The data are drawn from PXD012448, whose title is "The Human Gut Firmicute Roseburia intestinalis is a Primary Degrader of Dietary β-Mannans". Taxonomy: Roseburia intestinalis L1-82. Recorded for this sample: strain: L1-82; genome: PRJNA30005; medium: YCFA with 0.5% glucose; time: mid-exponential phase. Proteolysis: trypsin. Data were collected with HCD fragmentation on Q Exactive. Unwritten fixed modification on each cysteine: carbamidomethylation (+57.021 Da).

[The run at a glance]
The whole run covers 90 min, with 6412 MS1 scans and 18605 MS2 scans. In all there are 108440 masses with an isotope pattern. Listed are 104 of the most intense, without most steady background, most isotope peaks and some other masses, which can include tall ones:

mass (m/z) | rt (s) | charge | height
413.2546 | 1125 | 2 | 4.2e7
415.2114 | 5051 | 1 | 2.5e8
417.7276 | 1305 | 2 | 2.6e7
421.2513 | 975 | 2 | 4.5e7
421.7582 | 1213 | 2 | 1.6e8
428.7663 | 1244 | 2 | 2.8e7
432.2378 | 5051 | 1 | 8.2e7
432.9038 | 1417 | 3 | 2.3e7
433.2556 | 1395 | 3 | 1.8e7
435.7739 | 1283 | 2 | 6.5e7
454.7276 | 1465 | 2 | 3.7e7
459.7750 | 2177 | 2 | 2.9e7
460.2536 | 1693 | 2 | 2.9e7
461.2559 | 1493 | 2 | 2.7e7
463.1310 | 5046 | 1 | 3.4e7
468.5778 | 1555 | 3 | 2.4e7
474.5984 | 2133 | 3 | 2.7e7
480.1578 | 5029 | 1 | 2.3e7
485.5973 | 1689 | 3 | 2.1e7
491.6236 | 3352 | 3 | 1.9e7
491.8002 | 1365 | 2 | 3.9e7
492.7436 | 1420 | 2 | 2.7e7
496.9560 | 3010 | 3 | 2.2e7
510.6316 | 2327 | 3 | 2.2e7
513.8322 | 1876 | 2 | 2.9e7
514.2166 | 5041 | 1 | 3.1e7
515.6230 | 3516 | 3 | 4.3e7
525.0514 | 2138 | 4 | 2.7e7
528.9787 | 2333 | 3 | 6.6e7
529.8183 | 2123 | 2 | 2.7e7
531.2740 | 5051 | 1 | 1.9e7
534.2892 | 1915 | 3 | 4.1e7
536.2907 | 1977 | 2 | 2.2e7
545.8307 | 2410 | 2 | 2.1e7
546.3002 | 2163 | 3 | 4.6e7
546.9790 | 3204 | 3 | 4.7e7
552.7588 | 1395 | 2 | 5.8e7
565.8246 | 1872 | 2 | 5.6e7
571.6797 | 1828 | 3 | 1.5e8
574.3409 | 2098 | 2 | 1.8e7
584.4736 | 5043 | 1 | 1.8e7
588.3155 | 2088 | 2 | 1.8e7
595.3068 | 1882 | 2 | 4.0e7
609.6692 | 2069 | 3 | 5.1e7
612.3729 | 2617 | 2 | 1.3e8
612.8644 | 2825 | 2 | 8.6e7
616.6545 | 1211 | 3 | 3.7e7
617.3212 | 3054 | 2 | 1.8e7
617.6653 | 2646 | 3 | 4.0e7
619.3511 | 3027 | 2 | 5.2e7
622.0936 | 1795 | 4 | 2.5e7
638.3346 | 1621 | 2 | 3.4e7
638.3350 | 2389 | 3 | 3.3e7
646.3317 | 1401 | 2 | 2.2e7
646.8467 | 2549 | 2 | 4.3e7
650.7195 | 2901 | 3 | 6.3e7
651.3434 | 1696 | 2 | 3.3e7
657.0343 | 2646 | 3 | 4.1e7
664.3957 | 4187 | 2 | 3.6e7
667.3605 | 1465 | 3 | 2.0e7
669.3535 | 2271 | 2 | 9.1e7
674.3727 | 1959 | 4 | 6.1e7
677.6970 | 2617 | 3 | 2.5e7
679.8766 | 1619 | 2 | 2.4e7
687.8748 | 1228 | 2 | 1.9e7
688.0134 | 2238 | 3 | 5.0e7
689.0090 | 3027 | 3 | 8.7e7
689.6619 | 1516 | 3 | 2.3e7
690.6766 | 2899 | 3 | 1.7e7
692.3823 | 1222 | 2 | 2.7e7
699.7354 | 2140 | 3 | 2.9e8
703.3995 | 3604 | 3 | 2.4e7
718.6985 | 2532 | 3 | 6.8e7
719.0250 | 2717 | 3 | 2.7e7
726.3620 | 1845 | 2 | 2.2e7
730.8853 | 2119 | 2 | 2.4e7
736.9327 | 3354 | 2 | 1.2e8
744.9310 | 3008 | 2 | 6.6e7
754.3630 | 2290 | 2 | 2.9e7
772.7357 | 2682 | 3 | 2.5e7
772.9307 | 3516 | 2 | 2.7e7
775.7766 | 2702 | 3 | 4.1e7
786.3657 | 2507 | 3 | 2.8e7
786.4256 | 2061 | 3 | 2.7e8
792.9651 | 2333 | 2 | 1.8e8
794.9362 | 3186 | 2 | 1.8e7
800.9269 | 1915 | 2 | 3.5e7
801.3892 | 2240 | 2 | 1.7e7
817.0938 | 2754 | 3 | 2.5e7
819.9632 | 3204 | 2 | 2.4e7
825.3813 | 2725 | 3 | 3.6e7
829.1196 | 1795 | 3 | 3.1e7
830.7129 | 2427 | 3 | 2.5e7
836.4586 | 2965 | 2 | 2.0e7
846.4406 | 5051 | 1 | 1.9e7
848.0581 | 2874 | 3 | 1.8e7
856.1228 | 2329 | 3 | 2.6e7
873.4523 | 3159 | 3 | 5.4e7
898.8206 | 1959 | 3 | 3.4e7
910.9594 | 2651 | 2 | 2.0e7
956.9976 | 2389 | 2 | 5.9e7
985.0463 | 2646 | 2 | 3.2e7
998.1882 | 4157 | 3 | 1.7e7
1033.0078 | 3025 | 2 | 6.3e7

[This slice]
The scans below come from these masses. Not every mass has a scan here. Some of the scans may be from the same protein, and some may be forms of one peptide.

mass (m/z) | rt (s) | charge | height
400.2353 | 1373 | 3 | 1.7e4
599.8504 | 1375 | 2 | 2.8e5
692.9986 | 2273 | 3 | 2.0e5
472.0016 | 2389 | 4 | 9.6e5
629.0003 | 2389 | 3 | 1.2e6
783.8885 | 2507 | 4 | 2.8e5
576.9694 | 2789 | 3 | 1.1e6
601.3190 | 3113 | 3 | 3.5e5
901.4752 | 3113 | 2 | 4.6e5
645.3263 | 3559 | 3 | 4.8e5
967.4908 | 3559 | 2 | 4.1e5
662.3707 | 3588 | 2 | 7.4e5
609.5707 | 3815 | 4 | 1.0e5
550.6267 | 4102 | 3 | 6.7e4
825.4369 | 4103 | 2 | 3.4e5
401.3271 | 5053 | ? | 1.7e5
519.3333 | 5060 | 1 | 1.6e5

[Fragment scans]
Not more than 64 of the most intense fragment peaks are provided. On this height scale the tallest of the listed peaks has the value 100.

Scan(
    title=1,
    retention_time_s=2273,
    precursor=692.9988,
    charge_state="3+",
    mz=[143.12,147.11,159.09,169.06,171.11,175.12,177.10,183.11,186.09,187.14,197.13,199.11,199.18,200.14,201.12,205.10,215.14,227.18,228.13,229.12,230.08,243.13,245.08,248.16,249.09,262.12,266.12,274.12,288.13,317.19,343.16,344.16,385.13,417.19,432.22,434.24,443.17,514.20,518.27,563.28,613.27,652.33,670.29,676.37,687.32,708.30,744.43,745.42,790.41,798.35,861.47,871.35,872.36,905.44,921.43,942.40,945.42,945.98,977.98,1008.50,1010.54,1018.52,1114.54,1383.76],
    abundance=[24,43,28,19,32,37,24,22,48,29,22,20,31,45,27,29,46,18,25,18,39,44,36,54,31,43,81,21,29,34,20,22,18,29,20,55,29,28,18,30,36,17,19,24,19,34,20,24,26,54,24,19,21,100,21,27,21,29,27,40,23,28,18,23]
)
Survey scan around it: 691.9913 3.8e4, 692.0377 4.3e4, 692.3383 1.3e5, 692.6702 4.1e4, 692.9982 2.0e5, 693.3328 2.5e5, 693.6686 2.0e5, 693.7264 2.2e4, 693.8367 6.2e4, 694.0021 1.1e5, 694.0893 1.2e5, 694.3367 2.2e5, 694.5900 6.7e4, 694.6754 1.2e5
Proposed peptides:
1. IADPM[Oxidation]FVGATIAYGCESGAK selected as M+3, probability 75%
From: UTP--glucose-1-phosphate uridylyltransferase (ROSINTL182_08623, C7GFB8), if the peptide is right
Peak annotations: 147.11 y1, 708.30 y7, 871.35 y8, 942.40 y9, 945.42 y18++, 200.14 y2-H2O, 201.12 y2-NH3, 872.36 y8 13C

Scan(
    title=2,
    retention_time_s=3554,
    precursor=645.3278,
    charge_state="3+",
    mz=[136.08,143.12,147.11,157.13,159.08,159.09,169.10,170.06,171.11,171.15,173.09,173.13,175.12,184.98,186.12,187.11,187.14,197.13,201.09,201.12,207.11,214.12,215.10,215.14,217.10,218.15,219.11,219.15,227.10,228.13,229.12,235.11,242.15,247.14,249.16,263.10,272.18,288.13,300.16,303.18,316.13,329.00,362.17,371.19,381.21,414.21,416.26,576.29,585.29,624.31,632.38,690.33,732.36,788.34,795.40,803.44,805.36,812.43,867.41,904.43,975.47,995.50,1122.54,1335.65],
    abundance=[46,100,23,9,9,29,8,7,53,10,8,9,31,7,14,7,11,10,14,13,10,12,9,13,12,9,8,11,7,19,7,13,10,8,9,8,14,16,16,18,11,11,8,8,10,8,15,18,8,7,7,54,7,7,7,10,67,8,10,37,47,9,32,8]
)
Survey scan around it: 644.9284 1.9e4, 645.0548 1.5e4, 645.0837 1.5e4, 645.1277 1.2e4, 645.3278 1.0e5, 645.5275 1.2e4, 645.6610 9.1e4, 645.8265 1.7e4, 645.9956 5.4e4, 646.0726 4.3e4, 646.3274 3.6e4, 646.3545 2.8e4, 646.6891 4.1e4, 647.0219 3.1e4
Proposed peptides:
1. GIEWINVFAVDNCLQR, probability 99%
From: UTP--glucose-1-phosphate uridylyltransferase (ROSINTL182_08623, C7GFB8)
Peak annotations: 175.12 y1, 303.18 y2, 416.26 y3, 576.29 y4, 690.33 y5, 805.36 y6, 904.43 y7, 975.47 y8, 1122.54 y9, 1335.65 y11, 171.11 b2, 300.16 b3, 812.43 b7, 788.34 y6-NH3, 795.40 b7-NH3, 143.12 a2, 186.12 NV-CO internal, 187.11 VD-CO internal, 214.12 NV internal, 215.10 VD internal, 219.11 FA internal, 219.15 VF-CO internal, 228.13 IN internal, 242.15 LQ internal, 247.14 VF internal, 288.13 EW-CO internal, 316.13 EW internal, 414.21 WIN internal, 159.09 immonium W

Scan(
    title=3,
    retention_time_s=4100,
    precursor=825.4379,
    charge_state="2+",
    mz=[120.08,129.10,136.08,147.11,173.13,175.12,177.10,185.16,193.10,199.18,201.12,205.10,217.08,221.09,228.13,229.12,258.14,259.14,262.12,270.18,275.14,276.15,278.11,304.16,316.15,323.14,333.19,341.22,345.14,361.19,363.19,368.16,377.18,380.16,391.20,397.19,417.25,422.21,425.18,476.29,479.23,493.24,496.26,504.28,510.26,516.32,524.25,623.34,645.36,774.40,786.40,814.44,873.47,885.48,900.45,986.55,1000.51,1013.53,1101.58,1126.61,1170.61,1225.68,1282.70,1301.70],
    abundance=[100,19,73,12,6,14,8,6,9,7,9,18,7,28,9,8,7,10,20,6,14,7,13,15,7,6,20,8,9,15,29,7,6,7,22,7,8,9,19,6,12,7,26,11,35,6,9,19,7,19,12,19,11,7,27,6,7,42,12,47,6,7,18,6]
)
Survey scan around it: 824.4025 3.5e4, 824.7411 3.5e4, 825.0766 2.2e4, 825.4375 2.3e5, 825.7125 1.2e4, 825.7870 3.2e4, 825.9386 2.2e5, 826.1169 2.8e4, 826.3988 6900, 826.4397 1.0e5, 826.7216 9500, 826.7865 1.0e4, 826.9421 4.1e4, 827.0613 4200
Proposed peptides:
1. YGFGVILNYLFSEK, probability 99%
From: UTP--glucose-1-phosphate uridylyltransferase (ROSINTL182_08623, C7GFB8)
Peak annotations: 147.11 y1, 276.15 y2, 363.19 y3, 510.26 y4, 623.34 y5, 786.40 y6, 900.45 y7, 1013.53 y8, 1126.61 y9, 1225.68 y10, 1282.70 y11, 221.09 b2, 368.16 b3, 425.18 b4, 524.25 b5, 129.10 y1-H2O, 258.14 y2-H2O, 193.10 a2, 397.19 a4, 496.26 a5, 177.10 GF-CO internal, 205.10 GF internal, 217.08 SE internal, 228.13 LN internal, 262.12 GFG internal, 270.18 GVI internal, 278.11 NY internal, 304.16 FGV internal, 341.22 ILN internal, 361.19 GFGV internal, 391.20 LNY internal, 417.25 FGVI internal, 504.28 ILNY internal, 120.08 immonium F, 136.08 immonium Y

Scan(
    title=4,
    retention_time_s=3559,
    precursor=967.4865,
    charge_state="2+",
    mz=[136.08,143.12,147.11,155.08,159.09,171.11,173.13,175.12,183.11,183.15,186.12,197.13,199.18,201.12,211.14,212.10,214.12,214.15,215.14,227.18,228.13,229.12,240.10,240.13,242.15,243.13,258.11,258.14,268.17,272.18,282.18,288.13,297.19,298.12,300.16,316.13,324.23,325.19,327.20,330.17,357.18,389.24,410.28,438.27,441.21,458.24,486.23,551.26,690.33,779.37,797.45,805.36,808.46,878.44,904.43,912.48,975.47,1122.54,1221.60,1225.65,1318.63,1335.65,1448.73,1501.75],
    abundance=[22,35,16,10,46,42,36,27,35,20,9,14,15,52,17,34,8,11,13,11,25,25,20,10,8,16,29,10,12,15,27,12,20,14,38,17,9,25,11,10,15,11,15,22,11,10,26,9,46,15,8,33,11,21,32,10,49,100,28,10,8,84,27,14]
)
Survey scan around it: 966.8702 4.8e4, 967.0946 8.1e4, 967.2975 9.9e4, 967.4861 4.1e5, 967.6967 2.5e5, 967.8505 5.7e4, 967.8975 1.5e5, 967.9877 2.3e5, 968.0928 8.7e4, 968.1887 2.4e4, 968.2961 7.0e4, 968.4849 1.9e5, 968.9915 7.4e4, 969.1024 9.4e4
The same neutral mass as scan 2, in a different charge state and at about the same time. Recurring here: that scan's b3, y1, y5, y6, y7, y8, y9 and y11.
Proposed peptides:
1. GIEWINVFAVDNCLQR, probability 99%
From: UTP--glucose-1-phosphate uridylyltransferase (ROSINTL182_08623, C7GFB8)
Peak annotations: 175.12 y1, 690.33 y5, 805.36 y6, 904.43 y7, 975.47 y8, 1122.54 y9, 1221.60 y10, 1335.65 y11, 1448.73 y12, 171.11 b2, 300.16 b3, 486.23 b4, 1318.63 y11-NH3, 143.12 a2, 186.12 NV-CO internal, 214.12 NV internal, 214.15 LQ-CO internal, 215.14 IE-CO internal, 228.13 IN internal, 242.15 LQ internal, 243.13 IE internal, 288.13 EW-CO internal, 298.12 EW-H2O internal, 316.13 EW internal, 327.20 INV internal, 159.09 immonium W

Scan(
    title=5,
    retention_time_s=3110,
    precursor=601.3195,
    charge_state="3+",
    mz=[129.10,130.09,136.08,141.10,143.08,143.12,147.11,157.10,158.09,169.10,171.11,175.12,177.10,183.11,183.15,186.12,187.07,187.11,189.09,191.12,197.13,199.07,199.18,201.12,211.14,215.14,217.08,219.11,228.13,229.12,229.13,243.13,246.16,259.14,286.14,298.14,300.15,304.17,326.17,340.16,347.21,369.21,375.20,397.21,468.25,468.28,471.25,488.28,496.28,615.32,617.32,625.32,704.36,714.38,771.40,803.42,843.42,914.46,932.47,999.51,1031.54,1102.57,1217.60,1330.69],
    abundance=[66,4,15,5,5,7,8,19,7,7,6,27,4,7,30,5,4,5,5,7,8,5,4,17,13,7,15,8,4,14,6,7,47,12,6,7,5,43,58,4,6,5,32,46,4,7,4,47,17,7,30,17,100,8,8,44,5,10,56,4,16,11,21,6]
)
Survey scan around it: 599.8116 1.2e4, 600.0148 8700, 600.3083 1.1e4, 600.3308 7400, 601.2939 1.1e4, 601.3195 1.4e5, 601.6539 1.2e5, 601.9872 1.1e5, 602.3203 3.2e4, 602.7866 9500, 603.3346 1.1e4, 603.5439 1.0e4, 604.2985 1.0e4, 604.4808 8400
Proposed peptides:
1. GVFAPLDAVEVSEIEAR, probability 99%
From: UTP--glucose-1-phosphate uridylyltransferase (ROSINTL182_08623, C7GFB8)
Peak annotations: 175.12 y1, 246.16 y2, 488.28 y4, 617.32 y5, 704.36 y6, 803.42 y7, 932.47 y8, 1031.54 y9, 1102.57 y10, 1217.60 y11, 1330.69 y12, 714.38 y13++, 157.10 b2, 304.17 b3, 375.20 b4, 771.40 b8, 999.51 b10, 158.09 y1-NH3, 229.13 y2-NH3, 471.25 y4-NH3, 914.46 y8-H2O, 129.10 a2, 347.21 a4, 141.10 AP-CO internal, 143.12 AV-CO internal, 169.10 AP internal, 171.11 AV internal, 183.15 PL-CO internal, 187.07 DA internal, 187.11 VS internal, 189.09 SE-CO internal, 191.12 FA-CO internal, 199.07 SE-H2O internal, 201.12 LD-CO internal, 211.14 PL internal, 215.14 EI-CO internal, 217.08 SE internal, 219.11 FA internal, 229.12 LD internal, 243.13 EI internal, 286.14 DAV internal, 300.15 LDA internal, 326.17 PLD internal, 397.21 APLD internal, 496.28 PLDAV internal, 625.32 PLDAVE internal

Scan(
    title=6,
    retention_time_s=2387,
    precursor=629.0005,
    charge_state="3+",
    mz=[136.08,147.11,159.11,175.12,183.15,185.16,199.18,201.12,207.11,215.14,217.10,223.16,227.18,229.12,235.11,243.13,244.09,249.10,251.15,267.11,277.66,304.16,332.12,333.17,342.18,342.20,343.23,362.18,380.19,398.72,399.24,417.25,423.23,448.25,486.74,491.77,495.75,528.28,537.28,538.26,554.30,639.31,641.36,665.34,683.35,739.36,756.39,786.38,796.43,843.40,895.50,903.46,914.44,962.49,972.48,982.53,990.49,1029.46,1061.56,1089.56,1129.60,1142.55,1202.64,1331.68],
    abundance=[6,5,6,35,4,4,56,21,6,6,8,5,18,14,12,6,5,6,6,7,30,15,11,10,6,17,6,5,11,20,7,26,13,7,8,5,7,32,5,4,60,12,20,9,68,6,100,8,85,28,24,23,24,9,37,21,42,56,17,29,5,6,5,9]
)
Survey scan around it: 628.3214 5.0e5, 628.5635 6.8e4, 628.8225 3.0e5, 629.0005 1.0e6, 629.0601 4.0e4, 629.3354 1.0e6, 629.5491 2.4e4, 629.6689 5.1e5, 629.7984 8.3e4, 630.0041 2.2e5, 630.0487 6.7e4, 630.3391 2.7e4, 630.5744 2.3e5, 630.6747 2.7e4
Proposed peptides:
1. RLEEIDFSVLEHIER, probability 99%
From: UTP--glucose-1-phosphate uridylyltransferase (ROSINTL182_08623, C7GFB8)
Peak annotations: 175.12 y1, 304.16 y2, 417.25 y3, 554.30 y4, 277.66 y4++, 683.35 y5, 342.18 y5++, 796.43 y6, 398.72 y6++, 895.50 y7, 448.25 y7++, 982.53 y8, 491.77 y8++, 1129.60 y9, 399.24 b3, 528.28 b4, 641.36 b5, 756.39 b6, 903.46 b7, 990.49 b8, 495.75 b8++, 1089.56 b9, 1202.64 b10, 1331.68 b11, 537.28 y4-NH3, 665.34 y5-H2O, 333.17 y5-H2O++, 739.36 b6-NH3, 972.48 b8-H2O, 486.74 b8-H2O++, 962.49 a8, 1061.56 a9, 201.12 ID-CO internal, 207.11 FS-CO internal, 215.14 LE-CO internal, 217.10 FS-H2O internal, 223.16 HI-CO internal, 229.12 ID internal, 235.11 FS internal, 243.13 LE internal, 249.10 EH-H2O internal, 251.15 HI internal, 267.11 EH internal, 342.20 VLE internal, 362.18 LEH-H2O internal, 380.19 LEH internal

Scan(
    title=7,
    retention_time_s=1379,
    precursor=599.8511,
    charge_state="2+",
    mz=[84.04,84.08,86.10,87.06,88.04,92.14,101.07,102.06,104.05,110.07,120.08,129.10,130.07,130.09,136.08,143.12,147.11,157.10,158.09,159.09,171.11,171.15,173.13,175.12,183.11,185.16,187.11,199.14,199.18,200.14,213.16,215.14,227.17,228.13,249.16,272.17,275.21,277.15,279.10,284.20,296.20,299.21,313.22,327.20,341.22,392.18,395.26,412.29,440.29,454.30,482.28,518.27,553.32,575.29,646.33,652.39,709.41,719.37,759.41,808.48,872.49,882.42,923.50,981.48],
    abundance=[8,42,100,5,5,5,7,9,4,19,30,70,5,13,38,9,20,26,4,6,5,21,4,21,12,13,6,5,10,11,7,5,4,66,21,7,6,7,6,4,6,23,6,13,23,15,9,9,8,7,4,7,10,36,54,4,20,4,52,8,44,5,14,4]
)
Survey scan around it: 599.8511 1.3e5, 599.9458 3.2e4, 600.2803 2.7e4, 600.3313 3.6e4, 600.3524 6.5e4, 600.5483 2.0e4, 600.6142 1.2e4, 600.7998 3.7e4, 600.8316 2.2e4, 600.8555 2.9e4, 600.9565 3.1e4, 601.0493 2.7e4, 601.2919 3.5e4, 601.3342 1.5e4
Proposed peptides:
1. VGAVLLAGGQGTR, probability 99%
From: UTP--glucose-1-phosphate uridylyltransferase (ROSINTL182_08623, C7GFB8)
Peak annotations: 175.12 y1, 518.27 y5, 575.29 y6, 646.33 y7, 759.41 y8, 872.49 y9, 157.10 b2, 228.13 b3, 327.20 b4, 440.29 b5, 158.09 y1-NH3, 129.10 a2, 200.14 a3, 299.21 a4, 412.29 a5, 143.12 AV-CO internal, 171.11 AV internal, 185.16 VL-CO internal, 199.18 LL-CO internal, 213.16 VL internal, 227.17 LL internal, 284.20 AVL internal, 341.22 GAVL internal, 84.04 immonium Q-NH3, 86.10 immonium L/I, 101.07 immonium Q

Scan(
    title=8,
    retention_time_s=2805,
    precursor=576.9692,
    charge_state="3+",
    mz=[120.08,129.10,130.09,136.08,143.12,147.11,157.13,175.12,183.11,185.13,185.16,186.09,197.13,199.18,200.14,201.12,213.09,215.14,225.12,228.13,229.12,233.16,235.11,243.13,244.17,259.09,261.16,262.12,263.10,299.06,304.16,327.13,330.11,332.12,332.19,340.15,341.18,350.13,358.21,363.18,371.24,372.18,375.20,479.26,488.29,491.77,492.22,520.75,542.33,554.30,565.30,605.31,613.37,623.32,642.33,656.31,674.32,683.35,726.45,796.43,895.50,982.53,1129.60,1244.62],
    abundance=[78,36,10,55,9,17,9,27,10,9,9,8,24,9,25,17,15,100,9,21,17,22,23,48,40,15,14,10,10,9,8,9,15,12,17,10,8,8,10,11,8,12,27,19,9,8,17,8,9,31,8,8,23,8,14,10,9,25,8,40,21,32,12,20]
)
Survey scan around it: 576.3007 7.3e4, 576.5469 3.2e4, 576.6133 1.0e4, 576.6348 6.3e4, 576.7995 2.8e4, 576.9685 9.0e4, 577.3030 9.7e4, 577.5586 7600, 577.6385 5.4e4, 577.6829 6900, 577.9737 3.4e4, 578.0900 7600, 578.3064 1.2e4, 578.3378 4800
Relative to scan 6, the neutral mass is about 156.09 Da lighter. The peaks in common include that scan's y2, y4, y5, y6, y7, y8, y8++ and y9. Shifted by that mass: scan 6's b3 to 243.13 (b2 here), b4 to 372.18 (b3 here).
Proposed peptides:
1. LEEIDFSVLEHIER, probability 99%
From: UTP--glucose-1-phosphate uridylyltransferase (ROSINTL182_08623, C7GFB8)
Peak annotations: 175.12 y1, 304.16 y2, 554.30 y4, 683.35 y5, 796.43 y6, 895.50 y7, 982.53 y8, 491.77 y8++, 1129.60 y9, 565.30 y9++, 1244.62 y10, 243.13 b2, 372.18 b3, 225.12 b2-H2O, 215.14 a2, 201.12 ID-CO internal, 229.12 ID internal, 235.11 FS internal, 259.09 EE internal, 263.10 DF internal, 332.12 DFS-H2O internal, 350.13 DFS internal, 120.08 immonium F
Further peaks fit a co-eluting peptide: LFNIVTPDNAYFGQK/3 at m/z 576.30, with 147.11 y1, 261.16 b2, 332.19 y3, 375.20 b3, 479.26 y4, 488.29 b4, 642.33 y5

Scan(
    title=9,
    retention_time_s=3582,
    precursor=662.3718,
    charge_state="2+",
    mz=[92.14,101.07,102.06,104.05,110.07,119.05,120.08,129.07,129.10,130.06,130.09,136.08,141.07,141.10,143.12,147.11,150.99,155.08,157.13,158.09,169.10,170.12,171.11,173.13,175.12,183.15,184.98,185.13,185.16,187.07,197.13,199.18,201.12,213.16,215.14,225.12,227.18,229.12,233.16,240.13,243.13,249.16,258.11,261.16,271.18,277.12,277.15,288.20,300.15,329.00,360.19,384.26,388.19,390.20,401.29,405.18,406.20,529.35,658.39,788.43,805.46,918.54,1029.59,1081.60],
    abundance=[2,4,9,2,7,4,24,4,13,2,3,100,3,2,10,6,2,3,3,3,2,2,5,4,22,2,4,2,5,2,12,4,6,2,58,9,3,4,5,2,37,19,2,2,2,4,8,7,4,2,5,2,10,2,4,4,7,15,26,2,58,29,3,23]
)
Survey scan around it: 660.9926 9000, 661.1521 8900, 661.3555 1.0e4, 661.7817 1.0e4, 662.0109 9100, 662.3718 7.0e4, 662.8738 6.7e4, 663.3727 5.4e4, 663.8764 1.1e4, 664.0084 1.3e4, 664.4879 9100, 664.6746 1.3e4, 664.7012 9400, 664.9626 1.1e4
Proposed peptides:
1. ELYLFEQLLR, probability 99%
From: UTP--glucose-1-phosphate uridylyltransferase (ROSINTL182_08623, C7GFB8)
Peak annotations: 175.12 y1, 288.20 y2, 401.29 y3, 529.35 y4, 658.39 y5, 805.46 y6, 918.54 y7, 1081.60 y8, 243.13 b2, 406.20 b3, 158.09 y1-NH3, 271.18 y2-NH3, 384.26 y3-NH3, 788.43 y6-NH3, 225.12 b2-H2O, 388.19 b3-H2O, 102.06 a1, 215.14 a2, 199.18 LL-CO internal, 227.18 LL internal, 233.16 LF-CO internal, 249.16 LY-CO internal, 258.11 EQ internal, 261.16 LF internal, 277.12 FE internal, 277.15 LY internal, 390.20 LFE internal, 405.18 FEQ internal, 101.07 immonium Q, 120.08 immonium F, 136.08 immonium Y

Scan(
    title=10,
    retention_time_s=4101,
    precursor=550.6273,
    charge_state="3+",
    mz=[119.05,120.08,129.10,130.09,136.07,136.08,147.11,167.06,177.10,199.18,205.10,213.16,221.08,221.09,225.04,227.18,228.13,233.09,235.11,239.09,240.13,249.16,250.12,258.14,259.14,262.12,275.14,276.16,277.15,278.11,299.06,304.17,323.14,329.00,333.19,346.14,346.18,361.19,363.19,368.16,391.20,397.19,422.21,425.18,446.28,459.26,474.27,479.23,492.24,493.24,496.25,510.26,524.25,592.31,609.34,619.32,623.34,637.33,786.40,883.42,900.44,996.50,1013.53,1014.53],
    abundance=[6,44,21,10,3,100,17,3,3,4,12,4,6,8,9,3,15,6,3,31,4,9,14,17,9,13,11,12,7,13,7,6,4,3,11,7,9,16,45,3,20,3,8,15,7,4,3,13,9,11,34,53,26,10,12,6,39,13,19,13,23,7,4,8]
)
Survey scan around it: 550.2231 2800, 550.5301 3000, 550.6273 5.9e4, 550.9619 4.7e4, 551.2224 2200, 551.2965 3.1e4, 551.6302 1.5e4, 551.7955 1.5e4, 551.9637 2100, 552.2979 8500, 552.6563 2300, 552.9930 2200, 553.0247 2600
Same neutral mass as scan 3, in a different charge state and at about the same time. The peaks in common include scan 3's y1, y2, y3, y4, y5, y6, y7 and y8.
Proposed peptides:
1. YGFGVILNYLFSEK, probability 99%
From: UTP--glucose-1-phosphate uridylyltransferase (ROSINTL182_08623, C7GFB8)
Peak annotations: 147.11 y1, 276.16 y2, 363.19 y3, 510.26 y4, 623.34 y5, 786.40 y6, 900.44 y7, 1013.53 y8, 221.09 b2, 368.16 b3, 425.18 b4, 524.25 b5, 637.33 b6, 129.10 y1-H2O, 130.09 y1-NH3, 258.14 y2-H2O, 492.24 y4-H2O, 883.42 y7-NH3, 996.50 y8-NH3, 619.32 b6-H2O, 397.19 a4, 496.25 a5, 609.34 a6, 177.10 GF-CO internal, 199.18 IL-CO internal, 205.10 GF internal, 213.16 VI internal, 227.18 IL internal, 228.13 LN internal, 235.11 FS internal, 249.16 YL-CO internal, 250.12 NY-CO internal, 262.12 GFG internal, 277.15 YL internal, 278.11 NY internal, 304.17 FGV internal, 361.19 GFGV internal, 391.20 LNY internal, 120.08 immonium F, 136.08 immonium Y

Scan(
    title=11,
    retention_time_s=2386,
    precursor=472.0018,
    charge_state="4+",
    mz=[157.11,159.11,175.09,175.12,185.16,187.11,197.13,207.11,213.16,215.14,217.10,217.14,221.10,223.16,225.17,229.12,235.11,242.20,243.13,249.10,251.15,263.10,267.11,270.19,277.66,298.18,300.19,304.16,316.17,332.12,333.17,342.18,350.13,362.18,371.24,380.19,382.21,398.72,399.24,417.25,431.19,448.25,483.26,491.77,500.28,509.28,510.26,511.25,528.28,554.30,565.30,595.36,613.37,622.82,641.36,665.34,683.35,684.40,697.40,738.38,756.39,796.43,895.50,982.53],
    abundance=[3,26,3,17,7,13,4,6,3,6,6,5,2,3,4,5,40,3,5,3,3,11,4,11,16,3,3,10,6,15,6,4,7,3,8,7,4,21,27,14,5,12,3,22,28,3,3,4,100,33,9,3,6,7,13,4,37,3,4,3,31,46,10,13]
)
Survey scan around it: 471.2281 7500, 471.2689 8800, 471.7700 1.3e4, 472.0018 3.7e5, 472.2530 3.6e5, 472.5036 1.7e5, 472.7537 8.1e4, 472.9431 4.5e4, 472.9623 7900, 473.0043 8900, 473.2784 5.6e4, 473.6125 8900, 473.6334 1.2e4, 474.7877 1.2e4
The same neutral mass as scan 6, in a different charge state and at about the same time. Recurring here: that scan's y5, y5++, y6, y6++, y7, y7++, y8 and y8++.
Proposed peptides:
1. RLEEIDFSVLEHIER, probability 99%
From: UTP--glucose-1-phosphate uridylyltransferase (ROSINTL182_08623, C7GFB8)
Peak annotations: 175.12 y1, 304.16 y2, 417.25 y3, 554.30 y4, 277.66 y4++, 683.35 y5, 342.18 y5++, 796.43 y6, 398.72 y6++, 895.50 y7, 448.25 y7++, 982.53 y8, 491.77 y8++, 565.30 y9++, 622.82 y10++, 270.19 b2, 399.24 b3, 528.28 b4, 641.36 b5, 756.39 b6, 157.11 y1-H2O, 665.34 y5-H2O, 333.17 y5-H2O++, 483.26 y8-NH3++, 382.21 b3-NH3, 510.26 b4-H2O, 511.25 b4-NH3, 738.38 b6-H2O, 242.20 a2, 371.24 a3, 500.28 a4, 613.37 a5, 159.11 SV-CO internal, 185.16 VL-CO internal, 187.11 SV internal, 207.11 FS-CO internal, 213.16 VL internal, 215.14 LE-CO internal, 217.10 FS-H2O internal, 223.16 HI-CO internal, 229.12 ID internal, 235.11 FS internal, 243.13 LE internal, 249.10 EH-H2O internal, 251.15 HI internal, 263.10 DF internal, 267.11 EH internal, 300.19 SVL internal, 332.12 DFS-H2O internal, 350.13 DFS internal, 362.18 LEH-H2O internal, 380.19 LEH internal

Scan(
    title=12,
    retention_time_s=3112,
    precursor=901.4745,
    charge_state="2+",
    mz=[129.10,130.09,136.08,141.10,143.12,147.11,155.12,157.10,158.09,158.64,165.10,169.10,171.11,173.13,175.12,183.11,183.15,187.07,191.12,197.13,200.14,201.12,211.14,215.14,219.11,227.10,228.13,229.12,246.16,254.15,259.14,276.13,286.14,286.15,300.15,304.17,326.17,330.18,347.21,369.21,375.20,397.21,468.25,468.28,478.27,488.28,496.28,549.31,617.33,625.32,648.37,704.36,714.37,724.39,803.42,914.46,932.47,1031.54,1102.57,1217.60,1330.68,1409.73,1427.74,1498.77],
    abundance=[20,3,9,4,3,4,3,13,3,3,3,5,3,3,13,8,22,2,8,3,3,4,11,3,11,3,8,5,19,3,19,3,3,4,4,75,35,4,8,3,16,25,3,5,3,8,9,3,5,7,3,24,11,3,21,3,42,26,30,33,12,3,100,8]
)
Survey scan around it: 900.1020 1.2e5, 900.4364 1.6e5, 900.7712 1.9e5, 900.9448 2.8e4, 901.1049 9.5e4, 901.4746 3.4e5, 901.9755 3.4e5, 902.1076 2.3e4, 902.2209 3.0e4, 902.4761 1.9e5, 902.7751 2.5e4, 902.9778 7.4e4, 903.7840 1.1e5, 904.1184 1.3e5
The same neutral mass as scan 5, at another charge and at about the same time. Shared peaks include scan 5's y6, y7, y8, y9, y10, y11, y12 and y13++.
Proposed peptides:
1. GVFAPLDAVEVSEIEAR, probability 99%
From: UTP--glucose-1-phosphate uridylyltransferase (ROSINTL182_08623, C7GFB8)
Peak annotations: 175.12 y1, 246.16 y2, 488.28 y4, 617.33 y5, 704.36 y6, 803.42 y7, 932.47 y8, 1031.54 y9, 1102.57 y10, 1217.60 y11, 1330.68 y12, 714.37 y13++, 1498.77 y14, 157.10 b2, 304.17 b3, 375.20 b4, 1427.74 b14, 158.09 y1-NH3, 914.46 y8-H2O, 286.15 b3-H2O, 1409.73 b14-H2O, 129.10 a2, 347.21 a4, 141.10 AP-CO internal, 143.12 AV-CO internal, 169.10 AP internal, 171.11 AV internal, 183.15 PL-CO internal, 187.07 DA internal, 191.12 FA-CO internal, 201.12 LD-CO internal, 211.14 PL internal, 219.11 FA internal, 229.12 LD internal, 286.14 DAV internal, 300.15 LDA internal, 326.17 PLD internal, 397.21 APLD internal, 496.28 PLDAV internal, 625.32 PLDAVE internal

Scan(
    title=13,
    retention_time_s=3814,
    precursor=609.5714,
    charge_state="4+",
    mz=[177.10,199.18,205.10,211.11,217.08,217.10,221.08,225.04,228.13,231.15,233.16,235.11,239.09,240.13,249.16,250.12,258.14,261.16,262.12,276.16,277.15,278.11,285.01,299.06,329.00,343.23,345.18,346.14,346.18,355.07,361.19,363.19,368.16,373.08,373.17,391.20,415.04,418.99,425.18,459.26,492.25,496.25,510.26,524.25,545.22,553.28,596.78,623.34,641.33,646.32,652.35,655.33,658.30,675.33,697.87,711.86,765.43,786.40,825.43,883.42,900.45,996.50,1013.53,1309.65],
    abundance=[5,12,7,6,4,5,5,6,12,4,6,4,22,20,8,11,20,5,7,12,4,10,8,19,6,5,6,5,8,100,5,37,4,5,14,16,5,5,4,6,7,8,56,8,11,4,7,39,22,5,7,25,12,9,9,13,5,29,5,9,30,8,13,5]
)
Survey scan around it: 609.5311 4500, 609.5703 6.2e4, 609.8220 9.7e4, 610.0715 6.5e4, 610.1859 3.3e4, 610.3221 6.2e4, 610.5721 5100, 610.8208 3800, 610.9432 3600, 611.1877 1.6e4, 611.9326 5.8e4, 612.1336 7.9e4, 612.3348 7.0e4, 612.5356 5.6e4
Against scan 3, the neutral mass is about 785.40 Da heavier. Shared peaks include that scan's y2, y3, y4, y5, y7 and y8. Moved by the same mass: that scan's b5 to 1309.65 (b12 here).
Proposed peptides:
1. KEN[Deamidated]GDLKYGFGVILNYLFSEK, probability 98%
From: UTP--glucose-1-phosphate uridylyltransferase (ROSINTL182_08623, C7GFB8)
Peak annotations: 276.16 y2, 363.19 y3, 510.26 y4, 623.34 y5, 900.45 y7, 1013.53 y8, 258.14 b2, 373.17 b3, 545.22 b5, 658.30 b6, 786.40 b7, 1309.65 b12, 655.33 b12++, 711.86 b13++, 825.43 b15++, 492.25 y4-H2O, 883.42 y7-NH3, 996.50 y8-NH3, 240.13 b2-H2O, 596.78 b11-H2O++, 646.32 b12-H2O++, 345.18 a3, 177.10 GF-CO internal, 205.10 GF internal, 217.08 SE internal, 217.10 FS-H2O internal, 228.13 LN internal, 233.16 LF-CO internal, 235.11 FS internal, 249.16 YL-CO internal, 250.12 NY-CO internal, 261.16 LF internal, 262.12 GFG internal, 277.15 YL internal, 278.11 NY internal, 361.19 GFGV internal, 368.16 YGF internal, 391.20 LNY internal, 425.18 YGFG internal, 496.25 KYGF internal

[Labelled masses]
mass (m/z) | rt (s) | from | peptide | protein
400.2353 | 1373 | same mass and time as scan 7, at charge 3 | VGAVLLAGGQGTR | UTP--glucose-1-phosphate uridylyltransferase (C7GFB8)
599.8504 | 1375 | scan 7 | VGAVLLAGGQGTR | UTP--glucose-1-phosphate uridylyltransferase (C7GFB8)
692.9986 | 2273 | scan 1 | IADPM[Oxidation]FVGATIAYGCESGAK selected as M+3 (uncertain) | UTP--glucose-1-phosphate uridylyltransferase (C7GFB8), if the peptide is right
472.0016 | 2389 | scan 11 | RLEEIDFSVLEHIER | UTP--glucose-1-phosphate uridylyltransferase (C7GFB8)
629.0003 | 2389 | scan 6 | RLEEIDFSVLEHIER | UTP--glucose-1-phosphate uridylyltransferase (C7GFB8)
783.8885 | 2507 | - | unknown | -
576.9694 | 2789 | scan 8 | LEEIDFSVLEHIER | UTP--glucose-1-phosphate uridylyltransferase (C7GFB8)
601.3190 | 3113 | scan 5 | GVFAPLDAVEVSEIEAR | UTP--glucose-1-phosphate uridylyltransferase (C7GFB8)
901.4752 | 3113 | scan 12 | GVFAPLDAVEVSEIEAR | UTP--glucose-1-phosphate uridylyltransferase (C7GFB8)
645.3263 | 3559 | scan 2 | GIEWINVFAVDNCLQR | UTP--glucose-1-phosphate uridylyltransferase (C7GFB8)
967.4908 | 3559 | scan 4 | GIEWINVFAVDNCLQR | UTP--glucose-1-phosphate uridylyltransferase (C7GFB8)
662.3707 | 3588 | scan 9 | ELYLFEQLLR | UTP--glucose-1-phosphate uridylyltransferase (C7GFB8)
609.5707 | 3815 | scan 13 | KEN[Deamidated]GDLKYGFGVILNYLFSEK | UTP--glucose-1-phosphate uridylyltransferase (C7GFB8)
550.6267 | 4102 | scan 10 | YGFGVILNYLFSEK | UTP--glucose-1-phosphate uridylyltransferase (C7GFB8)
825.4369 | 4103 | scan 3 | YGFGVILNYLFSEK | UTP--glucose-1-phosphate uridylyltransferase (C7GFB8)
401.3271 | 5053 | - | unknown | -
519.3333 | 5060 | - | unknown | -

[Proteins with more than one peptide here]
- Scans 2, 3, 4, 5, 6, 7, 8, 9, 10, 11, 12 and 13: 8 peptides of UTP--glucose-1-phosphate uridylyltransferase (ROSINTL182_08623, C7GFB8). These scans cover residues 34-48, 56-72, 89-101, 118-127, 223-238 and 296-316 of its 406 residues. Scan 1 may belong here too.